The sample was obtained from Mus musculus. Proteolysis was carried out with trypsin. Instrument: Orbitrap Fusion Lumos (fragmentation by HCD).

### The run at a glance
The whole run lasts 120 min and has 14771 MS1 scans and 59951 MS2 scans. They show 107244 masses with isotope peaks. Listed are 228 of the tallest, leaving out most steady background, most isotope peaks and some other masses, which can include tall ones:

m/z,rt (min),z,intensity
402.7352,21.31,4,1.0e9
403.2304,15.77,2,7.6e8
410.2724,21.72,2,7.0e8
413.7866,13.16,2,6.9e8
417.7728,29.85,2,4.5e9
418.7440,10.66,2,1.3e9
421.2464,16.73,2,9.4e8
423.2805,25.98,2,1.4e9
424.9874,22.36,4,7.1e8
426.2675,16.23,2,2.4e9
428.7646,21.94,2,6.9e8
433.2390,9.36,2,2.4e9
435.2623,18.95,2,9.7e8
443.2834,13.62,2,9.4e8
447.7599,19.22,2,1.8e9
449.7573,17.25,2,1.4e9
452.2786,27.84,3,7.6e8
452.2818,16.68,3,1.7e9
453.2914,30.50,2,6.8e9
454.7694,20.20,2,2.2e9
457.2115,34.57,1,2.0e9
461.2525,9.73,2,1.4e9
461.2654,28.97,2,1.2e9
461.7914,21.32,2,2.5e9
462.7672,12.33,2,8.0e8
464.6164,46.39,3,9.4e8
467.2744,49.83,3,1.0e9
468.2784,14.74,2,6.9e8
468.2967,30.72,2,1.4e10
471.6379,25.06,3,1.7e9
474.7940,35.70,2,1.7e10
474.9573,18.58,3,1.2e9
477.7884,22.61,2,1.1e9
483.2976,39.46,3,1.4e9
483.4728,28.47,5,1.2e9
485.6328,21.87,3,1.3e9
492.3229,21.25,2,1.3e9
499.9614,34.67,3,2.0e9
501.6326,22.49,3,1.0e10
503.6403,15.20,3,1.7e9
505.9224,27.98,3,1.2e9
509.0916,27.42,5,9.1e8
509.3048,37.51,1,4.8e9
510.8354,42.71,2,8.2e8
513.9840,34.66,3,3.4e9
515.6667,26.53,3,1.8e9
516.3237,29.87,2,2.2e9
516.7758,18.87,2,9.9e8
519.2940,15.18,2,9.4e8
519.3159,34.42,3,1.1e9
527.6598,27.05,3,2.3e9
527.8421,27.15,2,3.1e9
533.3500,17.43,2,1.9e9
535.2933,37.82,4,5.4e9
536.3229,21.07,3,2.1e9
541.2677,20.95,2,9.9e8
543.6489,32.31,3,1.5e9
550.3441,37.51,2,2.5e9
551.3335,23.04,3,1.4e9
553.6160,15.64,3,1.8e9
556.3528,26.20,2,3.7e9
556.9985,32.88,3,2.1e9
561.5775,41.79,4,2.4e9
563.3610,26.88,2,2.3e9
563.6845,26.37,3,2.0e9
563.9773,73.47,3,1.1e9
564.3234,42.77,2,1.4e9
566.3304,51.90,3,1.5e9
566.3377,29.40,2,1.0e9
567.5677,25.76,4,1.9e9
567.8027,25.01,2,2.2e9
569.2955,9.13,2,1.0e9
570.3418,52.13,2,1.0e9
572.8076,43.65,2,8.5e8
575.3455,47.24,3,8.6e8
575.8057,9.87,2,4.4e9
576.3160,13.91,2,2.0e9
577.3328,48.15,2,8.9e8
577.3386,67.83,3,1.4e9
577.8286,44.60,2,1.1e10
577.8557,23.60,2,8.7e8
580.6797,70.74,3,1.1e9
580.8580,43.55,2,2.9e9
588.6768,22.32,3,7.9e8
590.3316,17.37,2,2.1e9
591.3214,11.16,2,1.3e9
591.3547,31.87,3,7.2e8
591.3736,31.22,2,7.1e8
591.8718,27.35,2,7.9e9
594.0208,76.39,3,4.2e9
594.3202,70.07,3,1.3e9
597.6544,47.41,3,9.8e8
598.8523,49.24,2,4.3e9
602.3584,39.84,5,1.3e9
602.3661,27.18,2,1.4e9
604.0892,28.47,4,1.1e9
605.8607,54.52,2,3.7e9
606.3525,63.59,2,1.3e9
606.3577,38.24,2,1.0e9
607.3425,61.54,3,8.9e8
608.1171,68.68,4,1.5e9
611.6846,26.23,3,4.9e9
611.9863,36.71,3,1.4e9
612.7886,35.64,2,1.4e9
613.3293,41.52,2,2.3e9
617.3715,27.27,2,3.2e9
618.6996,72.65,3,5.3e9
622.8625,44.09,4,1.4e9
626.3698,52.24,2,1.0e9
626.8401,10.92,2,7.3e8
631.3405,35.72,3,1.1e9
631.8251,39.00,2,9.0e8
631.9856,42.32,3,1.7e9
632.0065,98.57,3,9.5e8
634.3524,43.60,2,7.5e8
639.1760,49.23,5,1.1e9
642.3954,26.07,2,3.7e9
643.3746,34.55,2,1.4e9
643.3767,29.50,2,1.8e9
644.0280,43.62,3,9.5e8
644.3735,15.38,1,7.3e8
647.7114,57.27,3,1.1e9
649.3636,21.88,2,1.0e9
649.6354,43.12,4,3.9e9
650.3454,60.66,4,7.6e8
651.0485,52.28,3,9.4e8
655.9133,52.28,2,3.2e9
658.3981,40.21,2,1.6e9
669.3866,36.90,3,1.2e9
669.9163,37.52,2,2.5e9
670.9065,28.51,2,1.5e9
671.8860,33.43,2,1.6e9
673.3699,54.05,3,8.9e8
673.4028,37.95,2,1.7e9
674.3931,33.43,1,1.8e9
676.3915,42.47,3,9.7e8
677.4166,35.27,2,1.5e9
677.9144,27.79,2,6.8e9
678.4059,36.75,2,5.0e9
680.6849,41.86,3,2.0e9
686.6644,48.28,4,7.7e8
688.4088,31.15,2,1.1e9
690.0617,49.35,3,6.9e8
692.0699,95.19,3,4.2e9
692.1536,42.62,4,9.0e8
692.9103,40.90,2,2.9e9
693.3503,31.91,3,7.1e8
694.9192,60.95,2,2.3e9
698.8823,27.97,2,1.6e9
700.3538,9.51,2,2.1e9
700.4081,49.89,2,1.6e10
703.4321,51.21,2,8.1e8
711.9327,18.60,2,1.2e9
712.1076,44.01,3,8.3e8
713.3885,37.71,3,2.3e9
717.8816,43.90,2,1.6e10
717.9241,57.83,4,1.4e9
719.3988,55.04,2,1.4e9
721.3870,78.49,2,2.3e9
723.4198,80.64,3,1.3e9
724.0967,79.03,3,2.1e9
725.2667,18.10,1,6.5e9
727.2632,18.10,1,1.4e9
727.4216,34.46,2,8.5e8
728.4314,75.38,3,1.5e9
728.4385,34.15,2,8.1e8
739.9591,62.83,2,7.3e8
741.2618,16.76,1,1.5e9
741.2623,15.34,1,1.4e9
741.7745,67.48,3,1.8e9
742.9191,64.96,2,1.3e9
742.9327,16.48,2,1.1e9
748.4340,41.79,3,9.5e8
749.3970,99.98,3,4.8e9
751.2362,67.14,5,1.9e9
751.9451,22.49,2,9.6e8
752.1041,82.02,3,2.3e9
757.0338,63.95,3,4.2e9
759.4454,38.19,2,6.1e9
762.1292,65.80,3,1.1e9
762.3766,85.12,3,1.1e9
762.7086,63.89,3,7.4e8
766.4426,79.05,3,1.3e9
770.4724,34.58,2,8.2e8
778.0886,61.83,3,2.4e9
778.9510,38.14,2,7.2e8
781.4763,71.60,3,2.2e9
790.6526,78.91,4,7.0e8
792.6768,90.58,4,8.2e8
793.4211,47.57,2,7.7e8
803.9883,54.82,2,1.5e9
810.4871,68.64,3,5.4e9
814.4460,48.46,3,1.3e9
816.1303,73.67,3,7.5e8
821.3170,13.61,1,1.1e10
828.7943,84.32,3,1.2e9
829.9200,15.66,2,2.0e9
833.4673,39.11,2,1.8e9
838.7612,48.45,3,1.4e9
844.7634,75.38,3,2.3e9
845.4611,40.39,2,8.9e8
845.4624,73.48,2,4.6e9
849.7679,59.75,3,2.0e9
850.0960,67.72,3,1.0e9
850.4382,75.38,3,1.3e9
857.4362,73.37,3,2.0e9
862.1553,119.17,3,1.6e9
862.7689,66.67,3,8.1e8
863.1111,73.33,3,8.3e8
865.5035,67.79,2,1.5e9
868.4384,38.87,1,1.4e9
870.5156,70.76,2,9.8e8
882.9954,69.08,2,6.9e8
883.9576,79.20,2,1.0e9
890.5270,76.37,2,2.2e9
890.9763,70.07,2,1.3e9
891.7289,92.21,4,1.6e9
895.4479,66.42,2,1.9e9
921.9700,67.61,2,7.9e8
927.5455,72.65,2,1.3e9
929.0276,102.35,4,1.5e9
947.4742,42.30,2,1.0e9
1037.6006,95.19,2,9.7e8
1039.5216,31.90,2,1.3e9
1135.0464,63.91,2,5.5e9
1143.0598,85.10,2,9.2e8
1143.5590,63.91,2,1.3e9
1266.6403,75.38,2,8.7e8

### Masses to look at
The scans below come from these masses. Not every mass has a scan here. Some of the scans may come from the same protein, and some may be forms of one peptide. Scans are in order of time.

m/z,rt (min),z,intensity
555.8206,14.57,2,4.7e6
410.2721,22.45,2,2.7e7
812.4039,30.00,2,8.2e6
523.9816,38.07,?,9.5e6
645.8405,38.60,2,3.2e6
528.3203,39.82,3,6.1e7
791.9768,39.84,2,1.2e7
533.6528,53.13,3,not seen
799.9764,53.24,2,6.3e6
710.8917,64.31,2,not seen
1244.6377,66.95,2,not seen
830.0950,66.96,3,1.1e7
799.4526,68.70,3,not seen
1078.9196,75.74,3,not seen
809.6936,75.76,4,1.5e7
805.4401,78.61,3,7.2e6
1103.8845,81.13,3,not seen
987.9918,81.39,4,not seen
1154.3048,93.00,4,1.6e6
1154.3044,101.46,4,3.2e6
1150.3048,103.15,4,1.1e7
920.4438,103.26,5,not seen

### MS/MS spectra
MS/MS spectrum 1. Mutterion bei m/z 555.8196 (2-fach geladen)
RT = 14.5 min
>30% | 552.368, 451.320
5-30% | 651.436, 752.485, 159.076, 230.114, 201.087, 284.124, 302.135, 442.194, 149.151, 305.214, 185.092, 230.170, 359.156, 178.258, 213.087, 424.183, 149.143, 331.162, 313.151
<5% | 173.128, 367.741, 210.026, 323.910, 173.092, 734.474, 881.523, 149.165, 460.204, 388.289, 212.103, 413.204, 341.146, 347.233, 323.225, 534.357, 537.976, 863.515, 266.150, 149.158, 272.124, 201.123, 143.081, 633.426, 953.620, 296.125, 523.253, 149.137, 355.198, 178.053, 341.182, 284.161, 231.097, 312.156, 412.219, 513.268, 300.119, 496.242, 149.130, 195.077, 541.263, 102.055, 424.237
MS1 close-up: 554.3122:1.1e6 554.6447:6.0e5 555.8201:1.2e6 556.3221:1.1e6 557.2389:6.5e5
Fragment ions:
| m/z | ion |
|---|---|
| 102.055 | Imm-E |
| 143.081 | int. AA |
| 159.076 | b2 |
| 173.092 | int. AE-28 |
| 173.128 | int. TV-28 |
| 201.087 | int. AE |
| 201.123 | int. TV |
| 212.103 | b3-18 |
| 213.087 | int. ET-18 |
| 230.114 | b3 |
| 231.097 | int. ET |
| 272.124 | int. AAE |
| 284.124 | int. AET-18 |
| 302.135 | int. AET |
| 305.214 | intact tag |
| 331.162 | a4 |
| 341.146 | b4-18 |
| 359.156 | b4 |
| 367.741 | y4-18^2+ |
| 442.194 | b5-18 |
| 451.320 | y1 |
| 460.204 | b5 |
| 534.357 | y2-18 |
| 541.263 | b6-18 |
| 552.368 | y2 |
| 633.426 | y3-18 |
| 651.436 | y3 |
| 734.474 | y4-18 |
| 752.485 | y4 |
| 863.515 | y5-18 |
| 881.523 | y5 |
Peptide matches:
#1 SAAETVTK[TMTpro] [secure]

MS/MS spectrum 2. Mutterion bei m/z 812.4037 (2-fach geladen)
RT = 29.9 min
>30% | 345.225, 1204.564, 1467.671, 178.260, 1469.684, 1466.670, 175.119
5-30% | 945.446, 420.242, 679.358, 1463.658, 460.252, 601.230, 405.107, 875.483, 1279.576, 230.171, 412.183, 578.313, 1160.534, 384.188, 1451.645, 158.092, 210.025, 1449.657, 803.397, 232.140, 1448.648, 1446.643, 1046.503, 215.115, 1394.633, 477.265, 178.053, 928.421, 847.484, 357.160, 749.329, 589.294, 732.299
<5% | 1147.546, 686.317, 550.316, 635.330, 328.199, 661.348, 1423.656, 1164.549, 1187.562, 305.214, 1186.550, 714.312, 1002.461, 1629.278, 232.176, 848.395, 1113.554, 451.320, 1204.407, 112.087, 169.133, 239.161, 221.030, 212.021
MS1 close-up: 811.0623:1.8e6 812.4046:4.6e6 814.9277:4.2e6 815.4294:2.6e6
Fragment ions:
| m/z | ion |
|---|---|
| 112.087 | Imm-R-17 |
| 158.092 | y1-17 |
| 175.119 | y1 |
| 215.115 | y2-17 |
| 232.140 | y2 |
| 305.214 | intact tag |
| 328.199 | y3-17 |
| 345.225 | y3 |
| 357.160 | int. PVC[Carbamidomethyl] |
| 405.107 | int. C[Carbamidomethyl]ED |
| 420.242 | b1 |
| 460.252 | y4 |
| 477.265 | b2 |
| 550.316 | a3 |
| 578.313 | b3 |
| 589.294 | y5 |
| 601.230 | int. PVC[Carbamidomethyl]ED |
| 661.348 | b4-18 |
| 679.358 | b4 |
| 714.312 | int. PVC[Carbamidomethyl]EDI |
| 732.299 | y6-17 |
| 749.329 | y6 |
| 803.397 | p-18^2+ |
| 847.484 | a6 |
| 848.395 | y7 |
| 875.483 | b6 |
| 928.421 | y8-17 |
| 945.446 | y8 |
| 1046.503 | y9 |
| 1147.546 | y10 |
| 1164.549 | b8 |
| 1186.550 | y11-18 |
| 1187.562 | y11-18 isotope |
| 1204.564 | y11 |
| 1279.576 | b9 |
Peptide matches:
#1 [TMTpro]-DGTTPVC[Carbamidomethyl]EDIGR [secure]

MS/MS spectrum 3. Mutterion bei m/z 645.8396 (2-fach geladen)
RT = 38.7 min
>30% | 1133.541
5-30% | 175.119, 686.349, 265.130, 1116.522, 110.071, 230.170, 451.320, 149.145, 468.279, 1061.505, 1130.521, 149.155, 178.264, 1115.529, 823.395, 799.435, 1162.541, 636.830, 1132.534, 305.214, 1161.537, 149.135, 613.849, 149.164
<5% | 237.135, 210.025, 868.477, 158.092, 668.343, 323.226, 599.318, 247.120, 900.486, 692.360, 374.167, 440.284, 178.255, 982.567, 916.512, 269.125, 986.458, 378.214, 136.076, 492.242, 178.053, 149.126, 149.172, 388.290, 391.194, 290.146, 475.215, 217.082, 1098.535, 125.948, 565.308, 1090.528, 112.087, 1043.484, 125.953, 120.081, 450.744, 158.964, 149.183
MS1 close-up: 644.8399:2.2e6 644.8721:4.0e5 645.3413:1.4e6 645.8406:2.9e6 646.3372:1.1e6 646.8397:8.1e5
Fragment ions:
| m/z | ion |
|---|---|
| 112.087 | Imm-R-17 |
| 136.076 | Imm-Y |
| 158.092 | y1-17 |
| 175.119 | y1 |
| 305.214 | intact tag |
| 374.167 | y3-17 |
| 391.194 | y3 |
| 440.284 | a1 |
| 468.279 | b1 |
| 475.215 | y4-17 |
| 492.242 | y4 |
| 599.318 | b2 |
| 636.830 | p-18^2+ |
| 668.343 | b3-18 |
| 686.349 | b3 |
| 692.360 | y6 |
| 799.435 | b4 |
| 823.395 | y7 |
| 900.486 | b5 |
Peptide matches:
#1 [TMTpro]-YMSITSER [secure]

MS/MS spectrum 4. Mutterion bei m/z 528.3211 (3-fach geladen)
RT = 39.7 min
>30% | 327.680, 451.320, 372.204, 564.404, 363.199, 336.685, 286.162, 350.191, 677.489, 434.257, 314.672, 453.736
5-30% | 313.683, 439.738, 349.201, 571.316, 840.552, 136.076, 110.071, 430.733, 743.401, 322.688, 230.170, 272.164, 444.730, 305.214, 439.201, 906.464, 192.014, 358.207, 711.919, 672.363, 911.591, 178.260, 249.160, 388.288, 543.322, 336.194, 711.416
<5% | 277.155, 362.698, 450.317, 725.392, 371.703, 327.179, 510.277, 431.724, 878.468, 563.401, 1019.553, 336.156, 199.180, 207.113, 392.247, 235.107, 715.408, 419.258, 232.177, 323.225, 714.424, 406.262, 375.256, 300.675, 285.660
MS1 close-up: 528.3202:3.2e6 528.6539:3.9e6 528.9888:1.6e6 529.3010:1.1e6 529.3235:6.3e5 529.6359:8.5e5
Fragment ions:
| m/z | ion |
|---|---|
| 110.071 | Imm-H |
| 136.076 | Imm-Y |
| 207.113 | int. AY-28 |
| 235.107 | int. AY |
| 277.155 | b2-18^2+ |
| 286.162 | b2^2+ |
| 305.214 | intact tag |
| 327.680 | b3-18^2+ |
| 336.156 | int. TAY |
| 336.685 | b3^2+ |
| 363.199 | b4-18^2+ |
| 372.204 | b4^2+ |
| 406.262 | a1 |
| 434.257 | b1 |
| 444.730 | b5-18^2+ |
| 451.320 | y1 |
| 453.736 | b5^2+ |
| 510.277 | b6^2+ |
| 543.322 | a2 |
| 564.404 | y2 |
| 571.316 | b2 |
| 672.363 | b3 |
| 677.489 | y3 |
| 715.408 | a4 |
| 725.392 | b4-18 |
| 743.401 | b4 |
| 840.552 | y4 |
| 878.468 | a5 |
| 906.464 | b5 |
| 911.591 | y5 |
| 1019.553 | b6 |
Peptide matches:
#1 [TMTpro]-EHTAYLIK[TMTpro] [secure]

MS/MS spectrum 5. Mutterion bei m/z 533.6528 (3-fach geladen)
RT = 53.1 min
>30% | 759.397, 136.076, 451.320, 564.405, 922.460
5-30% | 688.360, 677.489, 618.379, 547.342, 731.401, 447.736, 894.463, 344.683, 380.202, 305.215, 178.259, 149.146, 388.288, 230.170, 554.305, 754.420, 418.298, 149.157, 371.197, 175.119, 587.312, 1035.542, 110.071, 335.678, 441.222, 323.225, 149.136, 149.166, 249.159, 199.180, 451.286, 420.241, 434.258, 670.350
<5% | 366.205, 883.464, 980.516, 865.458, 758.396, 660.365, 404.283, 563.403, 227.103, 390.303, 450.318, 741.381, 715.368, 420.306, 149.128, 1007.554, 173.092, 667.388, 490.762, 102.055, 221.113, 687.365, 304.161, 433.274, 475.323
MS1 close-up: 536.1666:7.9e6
Compared with scan 4, this peptide measures about 16.00 Da heavier. The peaks in common include scan 4's b1, y1, y2 and y3. Shifted by that mass, divided by the ion's charge: scan 4's b2 to 587.312, b3 to 688.360, b3^2+ to 344.683, b4 to 759.397, b4^2+ to 380.202.
Fragment ions:
| m/z | ion |
|---|---|
| 102.055 | Imm-E |
| 110.071 | Imm-H |
| 136.076 | Imm-Y |
| 173.092 | int. TA |
| 305.215 | intact tag |
| 335.678 | b3-18^2+ |
| 344.683 | b3^2+ |
| 371.197 | b4-18^2+ |
| 380.202 | b4^2+ |
| 434.258 | b1 |
| 451.320 | y1 |
| 564.405 | y2 |
| 587.312 | b2 |
| 660.365 | a3 |
| 670.350 | b3-18 |
| 677.489 | y3 |
| 688.360 | b3 |
| 731.401 | a4 |
| 741.381 | b4-18 |
| 759.397 | b4 |
| 894.463 | a5 |
| 922.460 | b5 |
| 1007.554 | a6 |
| 1035.542 | b6 |
Peptide matches:
#1 [TMTpro]-EH[Oxidation]TAYLIK[TMTpro] [probable]

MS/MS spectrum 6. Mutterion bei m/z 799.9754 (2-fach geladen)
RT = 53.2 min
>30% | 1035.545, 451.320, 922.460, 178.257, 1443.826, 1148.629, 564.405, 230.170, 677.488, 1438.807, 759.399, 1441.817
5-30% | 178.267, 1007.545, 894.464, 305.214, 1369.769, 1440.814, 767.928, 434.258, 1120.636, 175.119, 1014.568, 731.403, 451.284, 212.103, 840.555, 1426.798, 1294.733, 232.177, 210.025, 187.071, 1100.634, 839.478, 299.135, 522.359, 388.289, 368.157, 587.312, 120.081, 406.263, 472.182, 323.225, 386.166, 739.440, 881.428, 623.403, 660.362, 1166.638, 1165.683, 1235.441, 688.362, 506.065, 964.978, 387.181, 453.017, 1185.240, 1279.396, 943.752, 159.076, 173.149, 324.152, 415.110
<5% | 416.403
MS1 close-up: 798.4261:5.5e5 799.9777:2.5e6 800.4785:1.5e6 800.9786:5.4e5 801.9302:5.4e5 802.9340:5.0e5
The same neutral mass as scan 5, at another charge and at about the same time. Recurring here: that scan's b2, b3, b4, b5, b6, y1, y2 and y3.
Fragment ions:
| m/z | ion |
|---|---|
| 305.214 | intact tag |
| 406.263 | a1 |
| 434.258 | b1 |
| 451.320 | y1 |
| 564.405 | y2 |
| 587.312 | b2 |
| 660.362 | a3 |
| 677.488 | y3 |
| 688.362 | b3 |
| 731.403 | a4 |
| 759.399 | b4 |
| 840.555 | y4 |
| 894.464 | a5 |
| 922.460 | b5 |
| 1007.545 | a6 |
| 1035.545 | b6 |
| 1120.636 | a7 |
| 1148.629 | b7 |
| 1165.683 | y7 |
Peptide matches:
#1 [TMTpro]-EH[Oxidation]TAYLIK[TMTpro] [probable]

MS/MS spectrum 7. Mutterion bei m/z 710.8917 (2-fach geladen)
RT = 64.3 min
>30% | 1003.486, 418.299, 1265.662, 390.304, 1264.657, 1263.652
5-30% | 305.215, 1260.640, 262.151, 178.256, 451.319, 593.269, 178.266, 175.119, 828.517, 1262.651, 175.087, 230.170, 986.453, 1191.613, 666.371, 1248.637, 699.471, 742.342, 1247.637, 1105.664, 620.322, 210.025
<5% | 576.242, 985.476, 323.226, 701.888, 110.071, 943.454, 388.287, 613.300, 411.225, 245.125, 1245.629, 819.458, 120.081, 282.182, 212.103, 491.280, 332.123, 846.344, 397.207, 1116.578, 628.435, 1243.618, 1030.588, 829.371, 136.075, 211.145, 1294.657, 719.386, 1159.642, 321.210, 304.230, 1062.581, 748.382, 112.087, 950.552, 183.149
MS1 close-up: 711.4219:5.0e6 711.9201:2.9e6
Fragment ions:
| m/z | ion |
|---|---|
| 112.087 | Imm-R-17 |
| 175.119 | y1 |
| 183.149 | int. PL-28 |
| 211.145 | int. PL |
| 245.125 | y2-17 |
| 262.151 | y2 |
| 282.182 | int. PLA |
| 305.215 | intact tag |
| 332.123 | int. EW[Oxidation] |
| 390.304 | a1 |
| 411.225 | int. PLAE |
| 418.299 | b1 |
| 576.242 | y4-17 |
| 593.269 | y4 |
| 613.300 | int. PLAEW[Oxidation] |
| 628.435 | b3 |
| 699.471 | b4 |
| 701.888 | p-18^2+ |
| 742.342 | int. PLAEW[Oxidation]E |
| 828.517 | b5 |
| 985.476 | y8-18 |
| 986.453 | y8-17 |
| 1003.486 | y8 |
| 1030.588 | b6 |
| 1159.642 | b7 |
Peptide matches:
#1 [TMTpro]-IPLAEW[Oxidation]ESR [probable]

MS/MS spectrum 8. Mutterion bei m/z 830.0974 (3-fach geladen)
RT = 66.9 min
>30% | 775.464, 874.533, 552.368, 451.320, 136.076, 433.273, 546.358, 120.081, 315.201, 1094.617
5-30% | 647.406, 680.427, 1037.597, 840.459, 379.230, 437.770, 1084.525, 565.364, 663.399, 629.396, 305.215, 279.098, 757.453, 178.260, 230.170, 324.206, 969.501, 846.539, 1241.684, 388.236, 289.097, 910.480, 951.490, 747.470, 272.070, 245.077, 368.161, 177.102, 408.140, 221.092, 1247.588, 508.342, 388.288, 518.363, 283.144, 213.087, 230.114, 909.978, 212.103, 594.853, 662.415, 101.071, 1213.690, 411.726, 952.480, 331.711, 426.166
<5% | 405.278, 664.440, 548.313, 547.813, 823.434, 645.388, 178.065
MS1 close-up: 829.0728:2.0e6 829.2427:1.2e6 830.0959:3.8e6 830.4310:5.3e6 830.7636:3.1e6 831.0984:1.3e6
Fragment ions:
| m/z | ion |
|---|---|
| 101.071 | Imm-Q |
| 120.081 | Imm-F |
| 136.076 | Imm-Y |
| 212.103 | int. TQ-18 |
| 221.092 | int. YG |
| 230.114 | int. TQ |
| 245.077 | int. DE |
| 279.098 | int. YD |
| 289.097 | int. C[Carbamidomethyl]Q |
| 305.215 | intact tag |
| 331.711 | y3-18^2+ |
| 368.161 | int. YGF |
| 405.278 | a1 |
| 408.140 | int. YDE |
| 411.726 | y4-18^2+ |
| 426.166 | int. FYD |
| 433.273 | b1 |
| 451.320 | y1 |
| 518.363 | a2 |
| 546.358 | b2 |
| 552.368 | y2 |
| 629.396 | b3-18 |
| 647.406 | b3 |
| 662.415 | y3-18 |
| 663.399 | y3-17 |
| 680.427 | y3 |
| 747.470 | a4 |
| 757.453 | b4-18 |
| 775.464 | b4 |
| 823.434 | y4-17 |
| 840.459 | y4 |
| 846.539 | a5 |
| 874.533 | b5 |
| 951.490 | y5-18 |
| 952.480 | y5-17 |
| 969.501 | y5 |
| 1037.597 | b6 |
| 1084.525 | y6 |
| 1094.617 | b7 |
| 1213.690 | a8 |
| 1241.684 | b8 |
| 1247.588 | y7 |
Peptide matches:
#1 [TMTpro]-QITQVYGFYDEC[Carbamidomethyl]QTK[TMTpro] [secure]

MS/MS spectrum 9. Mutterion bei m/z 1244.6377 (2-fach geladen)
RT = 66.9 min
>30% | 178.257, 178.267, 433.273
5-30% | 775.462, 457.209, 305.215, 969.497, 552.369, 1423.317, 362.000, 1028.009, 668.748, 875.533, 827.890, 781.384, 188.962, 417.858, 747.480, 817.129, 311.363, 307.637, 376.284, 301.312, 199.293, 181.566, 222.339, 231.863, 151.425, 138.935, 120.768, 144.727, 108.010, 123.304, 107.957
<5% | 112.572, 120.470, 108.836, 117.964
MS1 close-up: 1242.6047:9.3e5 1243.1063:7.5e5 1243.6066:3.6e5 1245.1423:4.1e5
Same neutral mass as scan 8, in a different charge state and at about the same time. The peaks in common include that scan's b1, b4, y2 and y5.
Fragment ions:
| m/z | ion |
|---|---|
| 305.215 | intact tag |
| 433.273 | b1 |
| 552.369 | y2 |
| 775.462 | b4 |
| 969.497 | y5 |
Peptide matches:
#1 [TMTpro]-QITQVYGFYDEC[Carbamidomethyl]QTK[TMTpro] [probable]

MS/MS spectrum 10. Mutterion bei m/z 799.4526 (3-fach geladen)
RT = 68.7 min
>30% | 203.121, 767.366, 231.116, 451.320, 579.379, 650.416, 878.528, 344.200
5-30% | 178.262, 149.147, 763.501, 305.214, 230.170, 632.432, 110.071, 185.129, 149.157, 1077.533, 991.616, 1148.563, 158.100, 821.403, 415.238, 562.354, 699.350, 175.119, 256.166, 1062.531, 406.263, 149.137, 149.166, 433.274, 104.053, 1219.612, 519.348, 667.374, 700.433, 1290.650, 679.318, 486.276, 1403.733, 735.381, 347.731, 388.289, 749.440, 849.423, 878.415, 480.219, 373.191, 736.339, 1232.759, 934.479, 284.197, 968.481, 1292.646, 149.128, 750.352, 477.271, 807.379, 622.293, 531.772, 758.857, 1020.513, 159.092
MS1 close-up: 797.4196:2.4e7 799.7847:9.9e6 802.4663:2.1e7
Fragment ions:
| m/z | ion |
|---|---|
| 104.053 | Imm-M |
| 110.071 | Imm-H |
| 185.129 | int. LA |
| 203.121 | a2 |
| 231.116 | b2 |
| 256.166 | int. LAA |
| 284.197 | int. VLA |
| 305.214 | intact tag |
| 344.200 | b3 |
| 415.238 | b4 |
| 451.320 | y1 |
| 486.276 | b5 |
| 562.354 | y2-17 |
| 579.379 | y2 |
| 650.416 | y3 |
| 749.440 | y10^2+ |
| 763.501 | y4 |
| 878.528 | y5 |
| 991.616 | y6 |
| 1232.759 | y8 |
| 1292.646 | b13 |
Peptide matches:
#1 MVLAAAGGVEHQQLLDLAQK[TMTpro] [secure]

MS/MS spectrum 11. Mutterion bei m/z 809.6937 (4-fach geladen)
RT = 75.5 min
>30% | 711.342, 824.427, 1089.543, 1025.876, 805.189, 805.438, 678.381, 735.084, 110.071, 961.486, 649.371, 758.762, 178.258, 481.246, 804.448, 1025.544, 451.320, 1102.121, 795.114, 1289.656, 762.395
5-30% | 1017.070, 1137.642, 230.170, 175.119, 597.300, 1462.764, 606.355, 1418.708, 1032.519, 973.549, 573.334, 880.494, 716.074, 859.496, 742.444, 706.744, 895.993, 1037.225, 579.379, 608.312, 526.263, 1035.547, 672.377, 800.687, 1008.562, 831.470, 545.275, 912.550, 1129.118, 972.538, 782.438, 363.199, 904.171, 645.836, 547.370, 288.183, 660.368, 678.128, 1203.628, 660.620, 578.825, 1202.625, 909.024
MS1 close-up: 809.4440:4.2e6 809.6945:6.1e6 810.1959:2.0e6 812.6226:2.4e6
Fragment ions:
| m/z | ion |
|---|---|
| 110.071 | Imm-H |
| 175.119 | y1 |
| 288.183 | b2^2+ |
| 363.199 | y3 |
| 481.246 | y8^2+ |
| 526.263 | y4 |
| 545.275 | y10^2+ |
| 573.334 | b10^3+ |
| 578.825 | b8^2+ |
| 597.300 | y5 |
| 606.355 | b11^3+ |
| 649.371 | b12^3+ |
| 678.381 | b13^3+ |
| 711.342 | y6 |
| 716.074 | b14^3+ |
| 735.084 | b15^3+ |
| 758.762 | b16^3+ |
| 804.448 | b17^3+ |
| 805.189 | p-17^4+ |
| 805.438 | p-17^4+ isotope |
| 824.427 | y7 |
| 859.496 | b10^2+ |
| 909.024 | b11^2+ |
| 961.486 | y8 |
| 973.549 | b12^2+ |
| 1008.562 | b13-17^2+ |
| 1017.070 | b13^2+ |
| 1032.519 | y9 |
| 1089.543 | y10 |
| 1102.121 | b15^2+ |
| 1129.118 | b16-17^2+ |
| 1137.642 | b16^2+ |
| 1202.625 | y11 |
| 1203.628 | y11 isotope |
| 1289.656 | y12 |
| 1418.708 | y13 |
Peptide matches:
#1 [TMTpro]-NRPGNALEK[TMTpro]EVESIGAHLNAYSTR as its M+1 isotope [secure]

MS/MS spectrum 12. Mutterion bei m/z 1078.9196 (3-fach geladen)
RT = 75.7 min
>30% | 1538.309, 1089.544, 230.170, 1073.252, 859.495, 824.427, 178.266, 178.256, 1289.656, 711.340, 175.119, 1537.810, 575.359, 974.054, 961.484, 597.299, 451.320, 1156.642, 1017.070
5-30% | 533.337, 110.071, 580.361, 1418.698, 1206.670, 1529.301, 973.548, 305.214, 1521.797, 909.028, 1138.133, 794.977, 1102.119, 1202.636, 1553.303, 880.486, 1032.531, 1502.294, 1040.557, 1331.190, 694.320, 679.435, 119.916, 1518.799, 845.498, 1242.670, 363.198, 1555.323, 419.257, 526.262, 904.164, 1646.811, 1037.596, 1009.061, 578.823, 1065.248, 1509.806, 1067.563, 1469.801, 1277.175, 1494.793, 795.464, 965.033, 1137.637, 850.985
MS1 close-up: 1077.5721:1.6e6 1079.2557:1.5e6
Fragment ions:
| m/z | ion |
|---|---|
| 110.071 | Imm-H |
| 175.119 | y1 |
| 305.214 | intact tag |
| 363.198 | y3 |
| 419.257 | b1 |
| 526.262 | y4 |
| 575.359 | b2 |
| 578.823 | b8^2+ |
| 597.299 | y5 |
| 694.320 | y6-17 |
| 711.340 | y6 |
| 794.977 | b9^2+ |
| 824.427 | y7 |
| 850.985 | b10-17^2+ |
| 859.495 | b10^2+ |
| 909.028 | b11^2+ |
| 961.484 | y8 |
| 965.033 | b12-17^2+ |
| 973.548 | b12^2+ |
| 974.054 | b12^2+ isotope |
| 1017.070 | b13^2+ |
| 1032.531 | y9 |
| 1073.252 | p-17^3+ |
| 1089.544 | y10 |
| 1102.119 | b15^2+ |
| 1137.637 | b16^2+ |
| 1138.133 | b16^2+ isotope |
| 1156.642 | b8 |
| 1202.636 | y11 |
| 1289.656 | y12 |
| 1418.698 | y13 |
| 1646.811 | y15 |
Peptide matches:
#1 [TMTpro]-NRPGNALEK[TMTpro]EVESIGAHLNAYSTR [secure]

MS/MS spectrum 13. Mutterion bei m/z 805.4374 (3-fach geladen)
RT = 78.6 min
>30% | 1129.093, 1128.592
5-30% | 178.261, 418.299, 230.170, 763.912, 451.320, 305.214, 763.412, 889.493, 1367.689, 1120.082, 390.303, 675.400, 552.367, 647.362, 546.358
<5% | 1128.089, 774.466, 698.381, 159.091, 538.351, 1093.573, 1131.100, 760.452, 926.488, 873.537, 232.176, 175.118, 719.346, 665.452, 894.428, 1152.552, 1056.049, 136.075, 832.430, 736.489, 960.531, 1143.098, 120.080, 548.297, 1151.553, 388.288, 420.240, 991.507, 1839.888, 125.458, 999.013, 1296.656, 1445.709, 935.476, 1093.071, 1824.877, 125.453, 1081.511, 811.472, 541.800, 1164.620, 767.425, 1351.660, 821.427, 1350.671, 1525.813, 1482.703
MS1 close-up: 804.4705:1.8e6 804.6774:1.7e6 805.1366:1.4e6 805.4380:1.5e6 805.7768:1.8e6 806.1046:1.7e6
Fragment ions:
| m/z | ion |
|---|---|
| 305.214 | intact tag |
| 390.303 | a1 |
| 418.299 | b1 |
| 451.320 | y1 |
| 538.351 | y2 |
| 541.800 | y6^2+ |
| 546.358 | b2 |
| 675.400 | b3 |
| 698.381 | y3 |
| 763.412 | y10^2+ |
| 763.912 | y10^2+ isotope |
| 774.466 | b4 |
| 811.472 | y4 |
| 889.493 | b5 |
| 926.488 | y5 |
| 960.531 | b6 |
| 999.013 | y14^2+ |
| 1525.813 | y10 |
Peptide matches:
#1 [TMTpro]-IQEVDAQMLRDIC[Carbamidomethyl]SK[TMTpro] [secure]

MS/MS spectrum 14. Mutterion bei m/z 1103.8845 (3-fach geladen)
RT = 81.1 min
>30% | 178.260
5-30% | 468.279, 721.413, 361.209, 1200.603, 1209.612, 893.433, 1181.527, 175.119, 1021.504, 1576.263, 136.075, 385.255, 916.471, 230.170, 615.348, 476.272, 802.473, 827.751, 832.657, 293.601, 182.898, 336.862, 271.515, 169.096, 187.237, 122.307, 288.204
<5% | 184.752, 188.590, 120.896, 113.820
Fragment ions:
| m/z | ion |
|---|---|
| 136.075 | Imm-Y |
| 175.119 | y1 |
| 288.204 | y2 |
| 361.209 | y5^2+ |
| 468.279 | b1 |
| 615.348 | b2 |
| 721.413 | y5 |
| 893.433 | b4 |
| 916.471 | y7-17 |
| 1021.504 | b5 |
| 1181.527 | b6 |
| 1200.603 | y21-17^2+ |
Peptide matches:
#1 [TMTpro]-YFYDQC[Carbamidomethyl]PAVAGYGPIEQLPDYNRIR [probable]

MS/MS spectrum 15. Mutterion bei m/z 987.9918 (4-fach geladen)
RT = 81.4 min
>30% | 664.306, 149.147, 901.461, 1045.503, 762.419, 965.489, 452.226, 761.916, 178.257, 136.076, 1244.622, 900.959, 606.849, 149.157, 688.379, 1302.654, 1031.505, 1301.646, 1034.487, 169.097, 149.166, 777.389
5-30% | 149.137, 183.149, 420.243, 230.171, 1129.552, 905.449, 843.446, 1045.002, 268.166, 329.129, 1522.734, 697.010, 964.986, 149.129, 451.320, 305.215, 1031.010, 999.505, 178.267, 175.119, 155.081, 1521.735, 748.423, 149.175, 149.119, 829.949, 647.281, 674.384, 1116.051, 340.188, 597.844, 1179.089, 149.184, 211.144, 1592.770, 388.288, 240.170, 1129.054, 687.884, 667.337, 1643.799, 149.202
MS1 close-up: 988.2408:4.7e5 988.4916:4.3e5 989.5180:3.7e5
Fragment ions:
| m/z | ion |
|---|---|
| 136.076 | Imm-Y |
| 155.081 | int. GP |
| 169.097 | int. PA |
| 175.119 | y1 |
| 183.149 | int. PI-28 |
| 211.144 | int. PI |
| 268.166 | int. PAV |
| 305.215 | intact tag |
| 329.129 | int. C[Carbamidomethyl]PA |
| 340.188 | int. PIE |
| 420.243 | b1 |
| 452.226 | y3 |
| 597.844 | b5-18^2+ |
| 606.849 | b5^2+ |
| 647.281 | y5-17 |
| 664.306 | y5 |
| 688.379 | b6^2+ |
| 761.916 | b7^2+ |
| 762.419 | b7^2+ isotope |
| 777.389 | y6 |
| 843.446 | b8^2+ |
| 900.959 | b9^2+ |
| 901.461 | b9^2+ isotope |
| 905.449 | y7 |
| 964.986 | b10^2+ |
| 965.489 | b10^2+ isotope |
| 1034.487 | y8 |
| 1045.002 | b11^2+ |
| 1045.503 | b11^2+ isotope |
| 1129.054 | b13^2+ |
| 1129.552 | b13^2+ isotope |
| 1244.622 | y10 |
| 1301.646 | y11 |
| 1302.654 | y11 isotope |
| 1521.735 | y13 |
| 1522.734 | y13 isotope |
| 1592.770 | y14 |
Peptide matches:
#1 [TMTpro]-DIC[Carbamidomethyl]SK[TMTpro]YFYDQC[Carbamidomethyl]PAVAGYGPIEQLPDYNR as its M+1 isotope [secure]

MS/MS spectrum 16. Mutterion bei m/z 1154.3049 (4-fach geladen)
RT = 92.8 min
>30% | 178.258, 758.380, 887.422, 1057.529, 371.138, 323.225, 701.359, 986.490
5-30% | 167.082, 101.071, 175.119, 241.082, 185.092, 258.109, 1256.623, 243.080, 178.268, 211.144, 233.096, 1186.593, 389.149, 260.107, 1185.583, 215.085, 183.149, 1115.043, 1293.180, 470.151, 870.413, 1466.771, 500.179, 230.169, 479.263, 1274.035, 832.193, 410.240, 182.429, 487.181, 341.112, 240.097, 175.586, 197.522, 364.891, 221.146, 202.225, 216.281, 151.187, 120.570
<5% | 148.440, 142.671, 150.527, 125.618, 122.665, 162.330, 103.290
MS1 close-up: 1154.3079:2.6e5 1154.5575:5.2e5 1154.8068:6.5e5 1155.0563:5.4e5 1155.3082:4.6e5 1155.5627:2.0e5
Fragment ions:
| m/z | ion |
|---|---|
| 101.071 | Imm-Q |
| 175.119 | y1 |
| 410.240 | int. PLAQ |
| 487.181 | int. QEND |
| 701.359 | y6 |
| 758.380 | y7 |
| 887.422 | y8 |
| 986.490 | y9 |
| 1057.529 | y10 |
| 1185.583 | y11 |
| 1186.593 | y11 isotope |
| 1256.623 | y12 |
| 1466.771 | y14 |
Peptide matches:
#1 [TMTpro]-EM[Oxidation]QENDASMQNVVFDYLHATAFQGTPLAQAVEGPSENVR [uncertain]
#2 [TMTpro]-EMQENDASM[Oxidation]QNVVFDYLHATAFQGTPLAQAVEGPSENVR [outside chance]

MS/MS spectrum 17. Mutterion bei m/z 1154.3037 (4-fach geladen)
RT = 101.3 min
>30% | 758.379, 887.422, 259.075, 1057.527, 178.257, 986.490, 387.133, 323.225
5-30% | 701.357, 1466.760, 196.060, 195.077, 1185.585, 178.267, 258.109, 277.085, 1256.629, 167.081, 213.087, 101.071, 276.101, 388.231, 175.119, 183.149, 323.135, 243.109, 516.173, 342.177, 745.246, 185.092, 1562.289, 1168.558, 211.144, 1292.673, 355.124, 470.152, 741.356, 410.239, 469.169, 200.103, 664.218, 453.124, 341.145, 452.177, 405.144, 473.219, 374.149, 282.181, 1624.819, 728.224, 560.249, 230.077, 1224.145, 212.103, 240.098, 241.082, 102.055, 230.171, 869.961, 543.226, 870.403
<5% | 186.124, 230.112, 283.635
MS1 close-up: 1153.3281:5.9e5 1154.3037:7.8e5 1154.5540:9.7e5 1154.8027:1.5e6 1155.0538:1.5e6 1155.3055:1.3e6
Fragment ions:
| m/z | ion |
|---|---|
| 101.071 | Imm-Q |
| 102.055 | Imm-E |
| 167.081 | int. PS-18 |
| 175.119 | y1 |
| 183.149 | int. PL-28 |
| 185.092 | int. PS |
| 200.103 | int. AQ |
| 211.144 | int. PL |
| 230.077 | int. ND |
| 230.112 | int. QE-28 |
| 240.098 | int. QE-18 |
| 243.109 | int. QN |
| 258.109 | int. QE |
| 276.101 | int. M[Oxidation]Q |
| 282.181 | int. PLA |
| 342.177 | y6-18^2+ |
| 374.149 | int. MQN |
| 387.133 | int. M[Oxidation]QE-18 |
| 388.231 | y3 |
| 405.144 | int. M[Oxidation]QE |
| 410.239 | int. PLAQ |
| 473.219 | int. MQNV |
| 701.357 | y6 |
| 741.356 | y7-17 |
| 758.379 | y7 |
| 870.403 | y8-17 |
| 887.422 | y8 |
| 986.490 | y9 |
| 1057.527 | y10 |
| 1168.558 | y11-17 |
| 1185.585 | y11 |
| 1256.629 | y12 |
| 1466.760 | y14 |
| 1624.819 | y16 |
Peptide matches:
#1 [TMTpro]-EM[Oxidation]QENDASMQNVVFDYLHATAFQGTPLAQAVEGPSENVR [uncertain]
#2 [TMTpro]-EMQENDASM[Oxidation]QNVVFDYLHATAFQGTPLAQAVEGPSENVR [outside chance]

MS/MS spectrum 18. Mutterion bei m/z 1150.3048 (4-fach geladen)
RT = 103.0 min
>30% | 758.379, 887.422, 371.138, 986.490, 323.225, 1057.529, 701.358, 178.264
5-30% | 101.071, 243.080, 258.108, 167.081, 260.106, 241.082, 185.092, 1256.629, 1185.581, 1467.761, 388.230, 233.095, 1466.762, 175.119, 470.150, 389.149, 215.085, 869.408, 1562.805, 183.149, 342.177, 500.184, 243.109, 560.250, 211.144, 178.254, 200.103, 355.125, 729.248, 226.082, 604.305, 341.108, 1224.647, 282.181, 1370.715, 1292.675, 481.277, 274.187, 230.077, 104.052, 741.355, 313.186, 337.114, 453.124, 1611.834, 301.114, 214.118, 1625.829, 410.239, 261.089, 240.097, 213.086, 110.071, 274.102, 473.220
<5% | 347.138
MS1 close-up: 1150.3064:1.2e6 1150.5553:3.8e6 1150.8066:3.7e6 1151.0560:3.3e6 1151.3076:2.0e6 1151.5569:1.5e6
Fragment ions:
| m/z | ion |
|---|---|
| 101.071 | Imm-Q |
| 104.052 | Imm-M |
| 110.071 | Imm-H |
| 167.081 | int. PS-18 |
| 175.119 | y1 |
| 183.149 | int. PL-28 |
| 185.092 | int. PS |
| 200.103 | int. AQ |
| 211.144 | int. PL |
| 214.118 | int. NV |
| 230.077 | int. ND |
| 240.097 | int. QE-18 |
| 243.109 | int. QN |
| 258.108 | int. QE |
| 260.106 | int. MQ |
| 274.102 | int. DAS |
| 274.187 | y2 |
| 282.181 | int. PLA |
| 301.114 | int. NDA |
| 313.186 | int. NVV |
| 342.177 | y6-18^2+ |
| 347.138 | int. SMQ |
| 371.138 | int. MQE-18 |
| 388.230 | y3 |
| 389.149 | int. MQE |
| 410.239 | int. PLAQ |
| 473.220 | int. MQNV |
| 481.277 | int. PLAQA |
| 604.305 | y5 |
| 701.358 | y6 |
| 741.355 | y7-17 |
| 758.379 | y7 |
| 869.408 | y8-18 |
| 887.422 | y8 |
| 986.490 | y9 |
| 1057.529 | y10 |
| 1185.581 | y11 |
| 1256.629 | y12 |
| 1466.762 | y14 |
| 1467.761 | y14 isotope |
Peptide matches:
#1 [TMTpro]-EMQENDASMQNVVFDYLHATAFQGTPLAQAVEGPSENVR [probable]

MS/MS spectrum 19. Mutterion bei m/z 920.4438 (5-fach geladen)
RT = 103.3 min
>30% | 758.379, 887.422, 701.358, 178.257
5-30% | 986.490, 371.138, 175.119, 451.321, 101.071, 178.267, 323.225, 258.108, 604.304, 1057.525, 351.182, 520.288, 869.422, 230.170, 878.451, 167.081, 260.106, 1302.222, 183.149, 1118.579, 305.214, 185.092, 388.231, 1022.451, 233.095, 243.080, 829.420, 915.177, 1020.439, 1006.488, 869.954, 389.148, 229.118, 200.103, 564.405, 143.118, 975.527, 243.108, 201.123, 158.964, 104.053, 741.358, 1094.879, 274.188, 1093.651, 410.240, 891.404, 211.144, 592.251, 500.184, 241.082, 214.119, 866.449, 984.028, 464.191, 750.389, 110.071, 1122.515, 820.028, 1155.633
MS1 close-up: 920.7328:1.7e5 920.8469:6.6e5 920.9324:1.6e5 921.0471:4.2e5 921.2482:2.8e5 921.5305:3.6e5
Same neutral mass as scan 18, in a different charge state and at about the same time. Shared peaks include that scan's y2, y3, y5, y6, y7, y8, y9 and y10.
Fragment ions:
| m/z | ion |
|---|---|
| 101.071 | Imm-Q |
| 104.053 | Imm-M |
| 110.071 | Imm-H |
| 167.081 | int. PS-18 |
| 175.119 | y1 |
| 183.149 | int. PL-28 |
| 185.092 | int. PS |
| 200.103 | int. AQ |
| 201.123 | int. VE-28 |
| 211.144 | int. PL |
| 214.119 | int. NV |
| 229.118 | int. VE |
| 243.108 | int. QN |
| 258.108 | int. QE |
| 260.106 | int. MQ |
| 274.188 | y2 |
| 305.214 | intact tag |
| 351.182 | y6^2+ |
| 371.138 | int. MQE-18 |
| 388.231 | y3 |
| 389.148 | int. MQE |
| 410.240 | int. PLAQ |
| 604.304 | y5 |
| 701.358 | y6 |
| 741.358 | y7-17 |
| 758.379 | y7 |
| 887.422 | y8 |
| 986.490 | y9 |
| 1057.525 | y10 |
| 1122.515 | b7 |
Peptide matches:
#1 [TMTpro]-EMQENDASMQNVVFDYLHATAFQGTPLAQAVEGPSENVR [probable]

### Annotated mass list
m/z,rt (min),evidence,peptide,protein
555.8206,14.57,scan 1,SAAETVTK[TMTpro],Hspe1
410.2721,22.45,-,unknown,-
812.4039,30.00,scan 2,[TMTpro]-DGTTPVC[Carbamidomethyl]EDIGR,Uqcrc1
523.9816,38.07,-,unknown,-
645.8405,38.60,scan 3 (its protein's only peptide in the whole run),[TMTpro]-YMSITSER,Efemp2 (rests on one peptide)
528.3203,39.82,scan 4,[TMTpro]-EHTAYLIK[TMTpro],Uqcrc1
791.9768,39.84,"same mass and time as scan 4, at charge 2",[TMTpro]-EHTAYLIK[TMTpro],Uqcrc1
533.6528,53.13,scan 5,[TMTpro]-EH[Oxidation]TAYLIK[TMTpro],Uqcrc1
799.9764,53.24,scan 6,[TMTpro]-EH[Oxidation]TAYLIK[TMTpro],Uqcrc1
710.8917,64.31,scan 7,[TMTpro]-IPLAEW[Oxidation]ESR,Uqcrc1
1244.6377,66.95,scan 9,[TMTpro]-QITQVYGFYDEC[Carbamidomethyl]QTK[TMTpro],Ppp6c
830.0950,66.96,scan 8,[TMTpro]-QITQVYGFYDEC[Carbamidomethyl]QTK[TMTpro],Ppp6c
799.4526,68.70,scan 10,MVLAAAGGVEHQQLLDLAQK[TMTpro],Uqcrc1
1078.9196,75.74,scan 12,[TMTpro]-NRPGNALEK[TMTpro]EVESIGAHLNAYSTR,Uqcrc1
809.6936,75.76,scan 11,[TMTpro]-NRPGNALEK[TMTpro]EVESIGAHLNAYSTR as its M+1 isotope,Uqcrc1
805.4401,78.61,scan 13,[TMTpro]-IQEVDAQMLRDIC[Carbamidomethyl]SK[TMTpro],Uqcrc1
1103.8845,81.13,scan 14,[TMTpro]-YFYDQC[Carbamidomethyl]PAVAGYGPIEQLPDYNRIR,Uqcrc1
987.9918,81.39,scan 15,[TMTpro]-DIC[Carbamidomethyl]SK[TMTpro]YFYDQC[Carbamidomethyl]PAVAGYGPIEQLPDYNR as its M+1 isotope,Uqcrc1
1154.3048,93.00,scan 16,[TMTpro]-EM[Oxidation]QENDASMQNVVFDYLHATAFQGTPLAQAVEGPSENVR (only a guess),"Uqcrc1, if the peptide is right"
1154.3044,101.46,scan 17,[TMTpro]-EM[Oxidation]QENDASMQNVVFDYLHATAFQGTPLAQAVEGPSENVR (site uncertain),Uqcrc1
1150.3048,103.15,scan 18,[TMTpro]-EMQENDASMQNVVFDYLHATAFQGTPLAQAVEGPSENVR,Uqcrc1
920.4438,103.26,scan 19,[TMTpro]-EMQENDASMQNVVFDYLHATAFQGTPLAQAVEGPSENVR,Uqcrc1

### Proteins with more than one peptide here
- Scans 2, 4, 5, 6, 7, 10, 11, 12, 13, 14, 15, 17, 18 and 19: 9 peptides of Cytochrome b-c1 complex subunit 1, mitochondrial (Uqcrc1, Q9CZ13). These scans cover residues 103-134, 171-209, 229-248, 404-415 and 424-472 of its 480 residues. Scan 16 may belong here too.